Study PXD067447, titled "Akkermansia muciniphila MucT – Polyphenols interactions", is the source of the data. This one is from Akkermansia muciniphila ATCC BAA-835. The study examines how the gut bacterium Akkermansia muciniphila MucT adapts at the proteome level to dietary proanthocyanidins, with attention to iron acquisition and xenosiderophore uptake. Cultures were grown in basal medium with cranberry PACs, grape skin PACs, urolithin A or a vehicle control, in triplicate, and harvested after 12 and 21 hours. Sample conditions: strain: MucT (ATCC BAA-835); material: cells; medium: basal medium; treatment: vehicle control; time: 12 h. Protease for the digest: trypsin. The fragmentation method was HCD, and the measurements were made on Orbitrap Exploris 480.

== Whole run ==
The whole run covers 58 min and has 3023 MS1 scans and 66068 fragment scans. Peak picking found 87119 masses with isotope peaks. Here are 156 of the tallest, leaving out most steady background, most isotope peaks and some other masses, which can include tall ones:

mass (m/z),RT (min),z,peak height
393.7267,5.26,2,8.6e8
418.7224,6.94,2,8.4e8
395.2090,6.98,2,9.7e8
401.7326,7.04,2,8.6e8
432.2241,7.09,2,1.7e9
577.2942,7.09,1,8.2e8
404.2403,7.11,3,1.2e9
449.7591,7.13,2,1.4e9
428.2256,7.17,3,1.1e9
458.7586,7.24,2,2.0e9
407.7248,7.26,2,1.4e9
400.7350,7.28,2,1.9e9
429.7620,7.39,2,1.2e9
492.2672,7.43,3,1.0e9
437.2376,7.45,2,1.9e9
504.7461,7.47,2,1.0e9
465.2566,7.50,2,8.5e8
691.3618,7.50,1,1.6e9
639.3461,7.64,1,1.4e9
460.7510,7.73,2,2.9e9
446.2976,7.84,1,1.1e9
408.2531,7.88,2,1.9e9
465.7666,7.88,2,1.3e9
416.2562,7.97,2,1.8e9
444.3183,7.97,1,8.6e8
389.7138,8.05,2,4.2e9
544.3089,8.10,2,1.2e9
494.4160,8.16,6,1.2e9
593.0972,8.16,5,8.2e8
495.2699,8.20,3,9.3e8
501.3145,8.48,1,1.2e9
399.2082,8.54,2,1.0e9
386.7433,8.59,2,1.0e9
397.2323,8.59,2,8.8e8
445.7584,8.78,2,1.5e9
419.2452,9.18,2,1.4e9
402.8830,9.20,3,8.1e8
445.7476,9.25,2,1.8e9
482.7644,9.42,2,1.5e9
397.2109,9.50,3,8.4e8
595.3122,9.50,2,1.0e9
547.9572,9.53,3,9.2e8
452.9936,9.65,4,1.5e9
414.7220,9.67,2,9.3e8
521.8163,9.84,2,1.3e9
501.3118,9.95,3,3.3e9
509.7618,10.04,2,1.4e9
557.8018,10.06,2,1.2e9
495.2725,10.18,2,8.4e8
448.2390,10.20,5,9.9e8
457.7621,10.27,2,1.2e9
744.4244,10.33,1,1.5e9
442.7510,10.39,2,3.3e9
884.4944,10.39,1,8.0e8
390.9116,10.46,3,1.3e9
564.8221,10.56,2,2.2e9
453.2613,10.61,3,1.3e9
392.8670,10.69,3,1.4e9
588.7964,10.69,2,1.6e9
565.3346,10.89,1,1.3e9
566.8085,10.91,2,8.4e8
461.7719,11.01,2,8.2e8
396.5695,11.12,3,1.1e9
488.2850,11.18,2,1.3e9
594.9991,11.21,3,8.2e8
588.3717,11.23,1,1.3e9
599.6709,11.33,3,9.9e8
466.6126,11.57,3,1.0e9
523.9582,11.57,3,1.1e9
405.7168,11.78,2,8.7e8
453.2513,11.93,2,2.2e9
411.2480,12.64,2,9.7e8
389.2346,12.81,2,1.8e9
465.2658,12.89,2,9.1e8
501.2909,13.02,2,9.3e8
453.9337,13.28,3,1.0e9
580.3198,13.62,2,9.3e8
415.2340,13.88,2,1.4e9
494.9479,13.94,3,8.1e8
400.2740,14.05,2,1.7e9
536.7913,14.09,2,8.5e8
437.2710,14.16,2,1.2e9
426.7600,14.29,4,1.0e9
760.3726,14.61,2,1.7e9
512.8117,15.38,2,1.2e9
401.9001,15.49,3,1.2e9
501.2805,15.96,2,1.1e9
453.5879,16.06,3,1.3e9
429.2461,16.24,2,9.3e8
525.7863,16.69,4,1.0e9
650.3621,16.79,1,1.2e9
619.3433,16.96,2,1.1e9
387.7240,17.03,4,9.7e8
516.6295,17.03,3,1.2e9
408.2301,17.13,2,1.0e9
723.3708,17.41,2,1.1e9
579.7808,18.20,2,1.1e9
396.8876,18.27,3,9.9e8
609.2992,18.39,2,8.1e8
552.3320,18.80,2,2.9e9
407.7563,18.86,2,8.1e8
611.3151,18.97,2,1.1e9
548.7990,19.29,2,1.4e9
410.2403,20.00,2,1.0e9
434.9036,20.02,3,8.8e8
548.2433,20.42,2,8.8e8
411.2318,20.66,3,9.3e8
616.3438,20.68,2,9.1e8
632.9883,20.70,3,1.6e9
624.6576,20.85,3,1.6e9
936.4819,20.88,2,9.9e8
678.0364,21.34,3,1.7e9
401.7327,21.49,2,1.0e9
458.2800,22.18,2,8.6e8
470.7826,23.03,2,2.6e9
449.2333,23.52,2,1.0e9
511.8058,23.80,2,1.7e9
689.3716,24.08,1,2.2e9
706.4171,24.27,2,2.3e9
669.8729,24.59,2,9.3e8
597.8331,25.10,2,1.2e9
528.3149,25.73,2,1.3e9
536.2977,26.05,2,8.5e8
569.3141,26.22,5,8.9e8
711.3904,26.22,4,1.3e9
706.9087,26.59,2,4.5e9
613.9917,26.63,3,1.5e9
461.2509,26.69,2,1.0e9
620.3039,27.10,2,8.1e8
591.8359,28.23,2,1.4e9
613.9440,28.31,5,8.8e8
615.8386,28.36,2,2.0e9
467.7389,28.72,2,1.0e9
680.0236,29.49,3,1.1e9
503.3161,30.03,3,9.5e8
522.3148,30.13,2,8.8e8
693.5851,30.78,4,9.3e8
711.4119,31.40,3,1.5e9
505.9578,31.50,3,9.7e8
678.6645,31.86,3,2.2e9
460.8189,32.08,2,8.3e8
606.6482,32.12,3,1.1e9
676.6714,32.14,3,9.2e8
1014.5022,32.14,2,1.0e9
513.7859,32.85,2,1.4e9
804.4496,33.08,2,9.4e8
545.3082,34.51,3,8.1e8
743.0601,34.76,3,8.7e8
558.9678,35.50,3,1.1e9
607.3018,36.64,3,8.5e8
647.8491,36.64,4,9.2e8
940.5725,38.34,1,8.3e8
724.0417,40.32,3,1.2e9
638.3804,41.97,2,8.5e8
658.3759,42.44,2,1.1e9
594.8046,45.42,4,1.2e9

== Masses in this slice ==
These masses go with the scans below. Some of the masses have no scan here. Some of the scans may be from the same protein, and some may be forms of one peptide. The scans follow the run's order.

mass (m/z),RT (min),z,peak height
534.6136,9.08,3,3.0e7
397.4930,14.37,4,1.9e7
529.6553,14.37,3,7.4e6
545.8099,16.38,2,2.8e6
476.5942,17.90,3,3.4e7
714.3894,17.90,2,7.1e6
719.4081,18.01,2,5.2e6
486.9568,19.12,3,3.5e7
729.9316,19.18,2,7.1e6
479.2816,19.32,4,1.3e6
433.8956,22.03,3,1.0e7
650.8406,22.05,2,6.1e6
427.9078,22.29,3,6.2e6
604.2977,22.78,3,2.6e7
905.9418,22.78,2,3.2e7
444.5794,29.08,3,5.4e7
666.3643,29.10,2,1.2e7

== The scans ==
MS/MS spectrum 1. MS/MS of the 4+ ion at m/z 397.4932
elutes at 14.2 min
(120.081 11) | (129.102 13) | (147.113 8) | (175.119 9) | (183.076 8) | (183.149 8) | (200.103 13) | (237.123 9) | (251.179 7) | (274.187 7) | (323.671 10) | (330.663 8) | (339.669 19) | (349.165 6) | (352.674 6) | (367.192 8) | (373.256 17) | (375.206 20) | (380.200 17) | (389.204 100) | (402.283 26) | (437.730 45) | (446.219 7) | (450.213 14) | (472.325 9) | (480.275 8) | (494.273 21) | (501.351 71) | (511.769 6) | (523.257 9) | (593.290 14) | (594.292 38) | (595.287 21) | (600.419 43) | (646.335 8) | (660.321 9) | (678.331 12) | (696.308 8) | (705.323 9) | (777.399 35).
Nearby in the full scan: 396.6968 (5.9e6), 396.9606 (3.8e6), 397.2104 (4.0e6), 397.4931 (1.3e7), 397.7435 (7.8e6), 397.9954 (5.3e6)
Fragment assignments:
  147.113 y1
  402.283 y3
  501.351 y4
  251.179 y4++
  600.419 y5
  678.331 b6
  339.669 b6++
  777.399 b7
  389.204 b7++
  437.730 b8++
  494.273 b9++
  129.102 y1-H2O
  660.321 b6-H2O
  330.663 b6-H2O++
  380.200 b7-H2O++
Suggested sequence: HRPGETVPLVVVRK [secure, 99%]
From: Peptidase S1 and S6 chymotrypsin/Hap (Amuc_0176, B2ULX6)

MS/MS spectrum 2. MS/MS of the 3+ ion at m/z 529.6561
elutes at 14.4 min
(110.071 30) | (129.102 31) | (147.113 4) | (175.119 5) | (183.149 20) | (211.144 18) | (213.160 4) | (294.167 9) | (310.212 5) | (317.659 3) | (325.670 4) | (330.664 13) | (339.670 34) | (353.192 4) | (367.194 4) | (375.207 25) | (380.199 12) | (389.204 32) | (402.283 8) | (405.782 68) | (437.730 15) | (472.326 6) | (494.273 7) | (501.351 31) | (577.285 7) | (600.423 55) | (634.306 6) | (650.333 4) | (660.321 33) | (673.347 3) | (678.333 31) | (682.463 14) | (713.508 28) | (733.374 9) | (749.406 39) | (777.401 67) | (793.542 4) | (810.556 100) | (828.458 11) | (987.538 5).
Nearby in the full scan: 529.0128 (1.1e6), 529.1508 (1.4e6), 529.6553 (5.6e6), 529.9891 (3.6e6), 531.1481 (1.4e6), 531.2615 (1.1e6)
The same neutral mass as scan 1, in a different charge state and at about the same time. Recurring here: that scan's b7, b7++, b8++, b9++, y1, y3, y4 and y5.
Fragment assignments:
  147.113 y1
  402.283 y3
  501.351 y4
  600.423 y5
  713.508 y6
  810.556 y7
  405.782 y7++
  294.167 b2
  577.285 b5
  678.333 b6
  339.670 b6++
  777.401 b7
  389.204 b7++
  437.730 b8++
  987.538 b9
  494.273 b9++
  129.102 y1-H2O
  660.321 b6-H2O
  330.664 b6-H2O++
  380.199 b7-H2O++
  650.333 a6
  749.406 a7
  183.149 internal-PL-CO
  211.144 internal-PL
  213.160 internal-LV
  310.212 internal-VPL
  110.071 immonium H
Suggested sequence: HRPGETVPLVVVRK [secure, 99%]
From: Peptidase S1 and S6 chymotrypsin/Hap (Amuc_0176, B2ULX6)

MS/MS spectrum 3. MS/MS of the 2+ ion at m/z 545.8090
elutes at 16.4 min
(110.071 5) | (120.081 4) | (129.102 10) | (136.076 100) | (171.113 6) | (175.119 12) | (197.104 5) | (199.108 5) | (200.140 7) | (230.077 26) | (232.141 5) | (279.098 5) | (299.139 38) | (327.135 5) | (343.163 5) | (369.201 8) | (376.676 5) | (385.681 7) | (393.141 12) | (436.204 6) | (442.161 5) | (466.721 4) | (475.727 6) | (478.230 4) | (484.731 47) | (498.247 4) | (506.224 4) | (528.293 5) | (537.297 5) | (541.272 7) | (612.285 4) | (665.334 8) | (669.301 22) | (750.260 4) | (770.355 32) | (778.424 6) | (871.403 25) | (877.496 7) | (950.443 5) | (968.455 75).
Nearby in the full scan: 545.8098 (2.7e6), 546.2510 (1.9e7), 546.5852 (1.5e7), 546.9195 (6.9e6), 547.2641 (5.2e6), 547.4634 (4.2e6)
Fragment assignments:
  175.119 y1
  665.334 y6
  778.424 y7
  877.496 y8
  197.104 b2-NH3
  537.297 parent-NH3++
  120.081 immonium F
Suggested sequence: GRVLGANFTR [probable, 90%]
From: Peptidase S1 and S6 chymotrypsin/Hap (Amuc_0176, B2ULX6)
Likely co-fragmented peptide: YYDNLPTTGNEHGR/3 at m/z 546.25, with y2 232.141, b2 327.135, y3 369.201, b3 442.161, y5 612.285, y7 770.355, y8 871.403, y9 968.455

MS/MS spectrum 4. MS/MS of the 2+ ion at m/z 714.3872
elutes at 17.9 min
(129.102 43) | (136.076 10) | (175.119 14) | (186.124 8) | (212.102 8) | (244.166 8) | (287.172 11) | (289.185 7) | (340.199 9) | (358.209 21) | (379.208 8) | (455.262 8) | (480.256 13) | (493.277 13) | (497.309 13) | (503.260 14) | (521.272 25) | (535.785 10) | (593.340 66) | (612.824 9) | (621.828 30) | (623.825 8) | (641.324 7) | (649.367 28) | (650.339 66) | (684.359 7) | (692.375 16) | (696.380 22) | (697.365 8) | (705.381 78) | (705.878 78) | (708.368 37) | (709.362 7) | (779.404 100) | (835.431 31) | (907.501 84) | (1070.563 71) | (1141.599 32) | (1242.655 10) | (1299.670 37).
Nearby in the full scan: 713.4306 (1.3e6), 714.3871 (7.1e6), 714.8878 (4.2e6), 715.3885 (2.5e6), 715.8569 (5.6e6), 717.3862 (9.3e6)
Fragment assignments:
  175.119 y1
  379.208 y3
  480.256 y4
  593.340 y5
  708.368 y6
  779.404 y7
  907.501 y8
  1070.563 y9
  535.785 y9++
  1141.599 y10
  1242.655 y11
  621.828 y11++
  1299.670 y12
  650.339 y12++
  186.124 b2
  287.172 b3
  358.209 b4
  521.272 b5
  649.367 b6
  835.431 b8
  612.824 y11-H2O++
  340.199 b4-H2O
  503.260 b5-H2O
  493.277 a5
  705.381 parent-H2O++
  705.878 parent-NH3++
  136.076 immonium Y
Suggested sequence: KGTAYKADLTFGR [secure, 99%]
From: Peptidase S1 and S6 chymotrypsin/Hap (Amuc_0176, B2ULX6)

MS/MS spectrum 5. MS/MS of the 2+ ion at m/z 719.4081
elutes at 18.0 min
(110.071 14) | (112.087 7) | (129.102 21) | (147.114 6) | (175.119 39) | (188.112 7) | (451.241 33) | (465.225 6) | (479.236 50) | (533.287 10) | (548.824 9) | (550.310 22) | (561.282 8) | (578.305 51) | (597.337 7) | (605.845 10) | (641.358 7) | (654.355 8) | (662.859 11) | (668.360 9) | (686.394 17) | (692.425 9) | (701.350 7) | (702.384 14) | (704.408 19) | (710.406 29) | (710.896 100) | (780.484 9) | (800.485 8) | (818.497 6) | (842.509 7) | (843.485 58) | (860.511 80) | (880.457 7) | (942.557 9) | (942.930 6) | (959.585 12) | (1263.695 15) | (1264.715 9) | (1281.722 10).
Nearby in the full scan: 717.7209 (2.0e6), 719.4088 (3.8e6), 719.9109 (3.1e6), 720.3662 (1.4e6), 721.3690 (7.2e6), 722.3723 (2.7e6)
Fragment assignments:
  175.119 y1
  860.511 y7
  959.585 y8
  548.824 y9++
  605.845 y10++
  662.859 y11++
  479.236 b4
  578.305 b5
  1263.695 b11
  843.485 y7-NH3
  942.557 y8-NH3
  597.337 y10-NH3++
  654.355 y11-NH3++
  561.282 b5-NH3
  451.241 a4
  550.310 a5
  710.406 parent-H2O++
  710.896 parent-NH3++
  686.394 internal-PVSVFR
  110.071 immonium H
  112.087 immonium R-NH3
Suggested sequence: INNHVPVSVFRR [secure, 99%]
From: Peptidase S1 and S6 chymotrypsin/Hap (Amuc_0176, B2ULX6)

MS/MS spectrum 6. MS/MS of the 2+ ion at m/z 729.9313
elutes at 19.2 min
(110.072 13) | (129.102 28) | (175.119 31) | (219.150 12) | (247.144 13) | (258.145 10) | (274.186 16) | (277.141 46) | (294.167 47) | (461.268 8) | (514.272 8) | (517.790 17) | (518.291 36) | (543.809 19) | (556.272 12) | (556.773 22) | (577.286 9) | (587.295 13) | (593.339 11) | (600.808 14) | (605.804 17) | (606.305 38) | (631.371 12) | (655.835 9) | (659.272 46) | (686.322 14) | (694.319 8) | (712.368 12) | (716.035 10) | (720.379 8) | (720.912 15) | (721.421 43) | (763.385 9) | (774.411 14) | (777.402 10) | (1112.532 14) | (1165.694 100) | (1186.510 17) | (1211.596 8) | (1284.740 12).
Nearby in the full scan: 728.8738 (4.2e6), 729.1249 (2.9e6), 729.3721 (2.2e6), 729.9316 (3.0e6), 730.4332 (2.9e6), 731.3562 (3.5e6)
Compared with scan 2, the neutral mass is about 128.10 Da lighter. Shared peaks include scan 2's b2, b5 and b7. Moved by the same mass: that scan's y3 to 274.186 (y2 here).
Fragment assignments:
  175.119 y1
  274.186 y2
  1165.694 y11
  294.167 b2
  577.286 b5
  777.402 b7
  543.809 b10++
  593.339 b11++
  1284.740 b12
  277.141 b2-NH3
  721.421 parent-NH3++
  110.072 immonium H
Suggested sequence: HRPGETVPLVVVR [secure, 99%]
From: Peptidase S1 and S6 chymotrypsin/Hap (Amuc_0176, B2ULX6)

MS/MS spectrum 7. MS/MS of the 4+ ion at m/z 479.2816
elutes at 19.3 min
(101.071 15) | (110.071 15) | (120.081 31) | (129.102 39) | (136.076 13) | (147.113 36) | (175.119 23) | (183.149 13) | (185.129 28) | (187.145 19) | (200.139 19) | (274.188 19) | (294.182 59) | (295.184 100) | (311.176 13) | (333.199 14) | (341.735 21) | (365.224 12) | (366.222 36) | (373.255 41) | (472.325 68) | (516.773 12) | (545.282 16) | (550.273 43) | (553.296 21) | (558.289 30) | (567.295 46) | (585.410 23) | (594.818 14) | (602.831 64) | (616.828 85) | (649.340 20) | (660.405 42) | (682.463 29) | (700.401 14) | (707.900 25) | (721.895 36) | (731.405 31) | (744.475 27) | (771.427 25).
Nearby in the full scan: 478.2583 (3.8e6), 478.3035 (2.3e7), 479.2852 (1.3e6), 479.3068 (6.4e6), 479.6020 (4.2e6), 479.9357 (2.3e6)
Against scan 6, the neutral mass is about 455.25 Da heavier. Shared peaks include that scan's y1 and y2. Moved by the same mass, divided by the ion's charge: that scan's b10++ to 771.427 (b14++ here).
Fragment assignments:
  175.119 y1
  274.188 y2
  373.255 y3
  472.325 y4
  585.410 y5
  682.463 y6
  341.735 y6++
  516.773 b9++
  567.295 b10++
  616.828 b11++
  721.895 b13++
  771.427 b14++
  731.405 b6-H2O
  558.289 b10-H2O++
  110.071 immonium H
Suggested sequence: ELGRHRPGETVPLVVVR [secure, 99%]
From: Peptidase S1 and S6 chymotrypsin/Hap (Amuc_0176, B2ULX6)

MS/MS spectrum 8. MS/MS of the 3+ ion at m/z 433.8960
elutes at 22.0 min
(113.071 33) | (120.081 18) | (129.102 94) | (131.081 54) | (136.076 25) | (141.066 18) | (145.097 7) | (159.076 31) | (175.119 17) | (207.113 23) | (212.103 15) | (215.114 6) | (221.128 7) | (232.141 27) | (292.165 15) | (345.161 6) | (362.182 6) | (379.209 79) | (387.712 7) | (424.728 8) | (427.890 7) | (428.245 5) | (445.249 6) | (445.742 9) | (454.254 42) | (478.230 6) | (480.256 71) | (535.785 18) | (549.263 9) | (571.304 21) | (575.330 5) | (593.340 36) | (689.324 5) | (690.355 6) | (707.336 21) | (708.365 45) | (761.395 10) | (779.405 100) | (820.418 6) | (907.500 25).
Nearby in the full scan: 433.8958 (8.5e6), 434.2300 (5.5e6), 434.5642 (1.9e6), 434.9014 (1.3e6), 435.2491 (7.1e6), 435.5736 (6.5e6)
Compared with scan 4, the neutral mass is about 128.09 Da lighter. Shared peaks include scan 4's y1, y3, y4, y5, y6, y7, y8 and y9++. Shifted by that mass: that scan's b3 to 159.076 (b2 here), b8 to 707.336 (b7 here).
Fragment assignments:
  175.119 y1
  232.141 y2
  379.209 y3
  480.256 y4
  593.340 y5
  708.365 y6
  779.405 y7
  907.500 y8
  454.254 y8++
  535.785 y9++
  571.304 y10++
  159.076 b2
  707.336 b7
  820.418 b8
  215.114 y2-NH3
  362.182 y3-NH3
  575.330 y5-H2O
  690.355 y6-H2O
  761.395 y7-H2O
  445.249 y8-H2O++
  445.742 y8-NH3++
  141.066 b2-H2O
  212.103 b3-H2O
  689.324 b7-H2O
  131.081 a2
  427.890 parent-H2O+++
  292.165 internal-YK
  478.230 internal-YKAD
  120.081 immonium F
  136.076 immonium Y
Suggested sequence: GTAYKADLTFGR [secure, 99%]
From: Peptidase S1 and S6 chymotrypsin/Hap (Amuc_0176, B2ULX6)

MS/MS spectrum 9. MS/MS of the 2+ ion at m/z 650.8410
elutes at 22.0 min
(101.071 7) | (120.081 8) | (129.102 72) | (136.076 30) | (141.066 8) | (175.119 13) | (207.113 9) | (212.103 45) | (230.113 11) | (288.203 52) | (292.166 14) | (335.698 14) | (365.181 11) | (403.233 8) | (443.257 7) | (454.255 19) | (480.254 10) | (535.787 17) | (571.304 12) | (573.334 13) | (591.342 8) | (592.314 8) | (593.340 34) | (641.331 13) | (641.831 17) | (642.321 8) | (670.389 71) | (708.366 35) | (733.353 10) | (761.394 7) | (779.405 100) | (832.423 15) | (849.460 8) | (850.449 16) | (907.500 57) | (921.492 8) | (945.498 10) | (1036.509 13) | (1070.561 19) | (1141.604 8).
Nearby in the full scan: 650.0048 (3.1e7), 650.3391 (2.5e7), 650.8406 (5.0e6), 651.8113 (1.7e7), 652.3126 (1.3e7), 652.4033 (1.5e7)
Fragment assignments:
  175.119 y1
  480.254 y4
  593.340 y5
  708.366 y6
  779.405 y7
  907.500 y8
  454.255 y8++
  1070.561 y9
  535.787 y9++
  1141.604 y10
  571.304 y10++
  230.113 b3
  592.314 b6
  761.394 y7-H2O
  141.066 b2-H2O
  212.103 b3-H2O
  641.331 parent-H2O++
  641.831 parent-NH3++
  292.166 internal-YK
  120.081 immonium F
  136.076 immonium Y
Suggested sequence: GTAYKADLTFGR via the M+1 peak [secure, 99%]
From: Peptidase S1 and S6 chymotrypsin/Hap (Amuc_0176, B2ULX6)

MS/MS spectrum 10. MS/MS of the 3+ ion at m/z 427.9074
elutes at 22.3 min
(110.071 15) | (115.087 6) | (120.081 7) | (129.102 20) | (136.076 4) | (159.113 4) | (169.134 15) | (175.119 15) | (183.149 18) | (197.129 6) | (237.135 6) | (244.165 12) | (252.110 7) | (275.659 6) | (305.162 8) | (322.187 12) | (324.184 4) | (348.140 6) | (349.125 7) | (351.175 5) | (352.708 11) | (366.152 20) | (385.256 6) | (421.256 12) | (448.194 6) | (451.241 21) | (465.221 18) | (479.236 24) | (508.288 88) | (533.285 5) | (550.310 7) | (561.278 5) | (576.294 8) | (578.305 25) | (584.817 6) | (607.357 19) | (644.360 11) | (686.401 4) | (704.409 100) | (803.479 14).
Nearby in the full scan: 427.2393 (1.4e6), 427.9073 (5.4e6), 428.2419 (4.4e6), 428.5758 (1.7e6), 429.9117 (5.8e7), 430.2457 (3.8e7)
Compared with scan 5, the neutral mass is about 156.10 Da lighter. The peaks in common include scan 5's b4, b5 and y1. Shifted by that mass, divided by the ion's charge: that scan's y7 to 704.409 (y6 here), y8 to 803.479 (y7 here), y11++ to 584.817 (y10++ here).
Fragment assignments:
  175.119 y1
  322.187 y2
  421.256 y3
  508.288 y4
  607.357 y5
  704.409 y6
  352.708 y6++
  803.479 y7
  584.817 y10++
  479.236 b4
  578.305 b5
  305.162 y2-NH3
  686.401 y6-H2O
  561.278 b5-NH3
  451.241 a4
  550.310 a5
  169.134 internal-VP-CO
  197.129 internal-VP
  237.135 internal-HV
  252.110 internal-NH
  351.175 internal-NHV
  366.152 internal-NNH
  465.221 internal-NNHV
  110.071 immonium H
  120.081 immonium F
Suggested sequence: INNHVPVSVFR [secure, 99%]
From: Peptidase S1 and S6 chymotrypsin/Hap (Amuc_0176, B2ULX6)

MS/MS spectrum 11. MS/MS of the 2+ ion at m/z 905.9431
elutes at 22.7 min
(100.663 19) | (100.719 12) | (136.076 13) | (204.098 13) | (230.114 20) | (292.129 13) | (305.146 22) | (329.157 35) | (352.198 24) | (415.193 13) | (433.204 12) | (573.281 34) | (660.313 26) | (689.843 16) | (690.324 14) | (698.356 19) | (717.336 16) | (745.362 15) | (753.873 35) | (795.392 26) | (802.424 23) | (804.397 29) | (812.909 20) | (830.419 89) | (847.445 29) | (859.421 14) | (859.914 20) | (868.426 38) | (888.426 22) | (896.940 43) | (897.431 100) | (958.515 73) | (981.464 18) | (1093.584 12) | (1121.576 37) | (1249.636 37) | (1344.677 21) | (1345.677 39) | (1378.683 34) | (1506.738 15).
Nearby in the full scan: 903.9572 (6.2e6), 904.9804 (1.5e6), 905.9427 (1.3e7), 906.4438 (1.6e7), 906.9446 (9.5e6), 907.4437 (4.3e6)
Fragment assignments:
  204.098 y2
  305.146 y3
  433.204 y4
  981.464 y8
  329.157 b3
  573.281 b5
  660.313 b6
  717.336 b7
  830.419 b8
  958.515 b9
  1121.576 b10
  1249.636 b11
  1378.683 b12
  689.843 b12++
  1506.738 b13
  753.873 b13++
  804.397 b14++
  868.426 b15++
  415.193 y4-H2O
  745.362 b13-NH3++
  795.392 b14-H2O++
  859.421 b15-H2O++
  859.914 b15-NH3++
  802.424 a8
  1093.584 a10
  896.940 parent-H2O++
  897.431 parent-NH3++
  230.114 internal-QT
  292.129 internal-YQ
  136.076 immonium Y
Suggested sequence: RGDLMSGLKYQEQTQG [secure, 99%]
From: Peptidase S1 and S6 chymotrypsin/Hap (Amuc_0176, B2ULX6)

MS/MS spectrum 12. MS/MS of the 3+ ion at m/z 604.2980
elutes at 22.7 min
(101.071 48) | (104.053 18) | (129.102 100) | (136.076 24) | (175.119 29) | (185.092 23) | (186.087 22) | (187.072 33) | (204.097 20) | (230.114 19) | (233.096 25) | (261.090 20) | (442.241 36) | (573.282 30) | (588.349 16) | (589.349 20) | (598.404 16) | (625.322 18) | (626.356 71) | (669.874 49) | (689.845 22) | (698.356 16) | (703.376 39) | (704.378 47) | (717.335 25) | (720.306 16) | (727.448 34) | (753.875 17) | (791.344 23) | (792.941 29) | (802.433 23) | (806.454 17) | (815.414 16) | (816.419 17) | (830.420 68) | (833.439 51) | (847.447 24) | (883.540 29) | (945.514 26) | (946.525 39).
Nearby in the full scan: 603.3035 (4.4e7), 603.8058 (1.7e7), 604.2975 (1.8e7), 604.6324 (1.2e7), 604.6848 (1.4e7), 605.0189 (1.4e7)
Same neutral mass as scan 11, in a different charge state and at about the same time. Recurring here: that scan's b5, b7, b8, b12++, b13++ and y2.
Fragment assignments:
  204.097 y2
  442.241 b4
  573.282 b5
  717.335 b7
  830.420 b8
  625.322 b11++
  689.845 b12++
  753.875 b13++
  186.087 y2-H2O
  187.072 y2-NH3
  101.071 immonium Q
  104.053 immonium M
  136.076 immonium Y
Suggested sequence: RGDLMSGLKYQEQTQG [secure, 99%]
From: Peptidase S1 and S6 chymotrypsin/Hap (Amuc_0176, B2ULX6)

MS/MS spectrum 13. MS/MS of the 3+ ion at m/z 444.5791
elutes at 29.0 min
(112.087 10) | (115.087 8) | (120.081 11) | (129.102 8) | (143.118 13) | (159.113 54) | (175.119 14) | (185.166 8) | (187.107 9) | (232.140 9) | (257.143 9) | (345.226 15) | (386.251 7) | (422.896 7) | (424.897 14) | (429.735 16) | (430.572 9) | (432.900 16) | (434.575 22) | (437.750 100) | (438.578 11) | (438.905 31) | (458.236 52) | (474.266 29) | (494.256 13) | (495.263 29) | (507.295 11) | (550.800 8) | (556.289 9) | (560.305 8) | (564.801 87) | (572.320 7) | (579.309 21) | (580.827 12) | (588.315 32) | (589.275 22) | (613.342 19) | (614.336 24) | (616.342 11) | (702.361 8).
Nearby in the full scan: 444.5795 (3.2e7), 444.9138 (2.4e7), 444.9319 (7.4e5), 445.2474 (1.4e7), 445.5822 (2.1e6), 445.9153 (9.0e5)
Fragment assignments:
  175.119 y1
  232.140 y2
  345.226 y3
  474.266 y4
  437.750 y7++
  495.263 y8++
  187.107 b2
  458.236 b4
  589.275 b5
  702.361 b6
  429.735 b7++
  494.256 b8++
  550.800 b9++
  579.309 b10++
  613.342 y5-NH3
  564.801 y9-NH3++
  614.336 y10-NH3++
  159.113 a2
  438.578 parent-H2O+++
  438.905 parent-NH3+++
  112.087 immonium R-NH3
Suggested sequence: SVRDMLRELGR [secure, 99%]
From: Peptidase S1 and S6 chymotrypsin/Hap (Amuc_0176, B2ULX6)

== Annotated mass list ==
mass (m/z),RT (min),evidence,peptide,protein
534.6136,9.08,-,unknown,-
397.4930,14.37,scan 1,HRPGETVPLVVVRK,Peptidase S1 and S6 chymotrypsin/Hap (B2ULX6)
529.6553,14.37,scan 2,HRPGETVPLVVVRK,Peptidase S1 and S6 chymotrypsin/Hap (B2ULX6)
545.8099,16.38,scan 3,GRVLGANFTR,Peptidase S1 and S6 chymotrypsin/Hap (B2ULX6)
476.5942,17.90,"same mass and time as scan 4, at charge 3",KGTAYKADLTFGR,Peptidase S1 and S6 chymotrypsin/Hap (B2ULX6)
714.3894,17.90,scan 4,KGTAYKADLTFGR,Peptidase S1 and S6 chymotrypsin/Hap (B2ULX6)
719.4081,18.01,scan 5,INNHVPVSVFRR,Peptidase S1 and S6 chymotrypsin/Hap (B2ULX6)
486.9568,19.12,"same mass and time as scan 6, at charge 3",HRPGETVPLVVVR,Peptidase S1 and S6 chymotrypsin/Hap (B2ULX6)
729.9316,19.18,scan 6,HRPGETVPLVVVR,Peptidase S1 and S6 chymotrypsin/Hap (B2ULX6)
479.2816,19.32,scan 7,ELGRHRPGETVPLVVVR,Peptidase S1 and S6 chymotrypsin/Hap (B2ULX6)
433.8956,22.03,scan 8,GTAYKADLTFGR,Peptidase S1 and S6 chymotrypsin/Hap (B2ULX6)
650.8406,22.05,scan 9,GTAYKADLTFGR via the M+1 peak,Peptidase S1 and S6 chymotrypsin/Hap (B2ULX6)
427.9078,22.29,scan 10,INNHVPVSVFR,Peptidase S1 and S6 chymotrypsin/Hap (B2ULX6)
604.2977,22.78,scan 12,RGDLMSGLKYQEQTQG,Peptidase S1 and S6 chymotrypsin/Hap (B2ULX6)
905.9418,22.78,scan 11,RGDLMSGLKYQEQTQG,Peptidase S1 and S6 chymotrypsin/Hap (B2ULX6)
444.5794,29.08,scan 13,SVRDMLRELGR,Peptidase S1 and S6 chymotrypsin/Hap (B2ULX6)
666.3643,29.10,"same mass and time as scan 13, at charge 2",SVRDMLRELGR,Peptidase S1 and S6 chymotrypsin/Hap (B2ULX6)

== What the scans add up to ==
- Scans 1, 2, 3, 4, 5, 6, 7, 8, 9, 10, 11, 12 and 13: 10 peptides of Peptidase S1 and S6 chymotrypsin/Hap (Amuc_0176, B2ULX6). These scans cover residues 94-103, 199-210 and 282-334 of its 334 residues.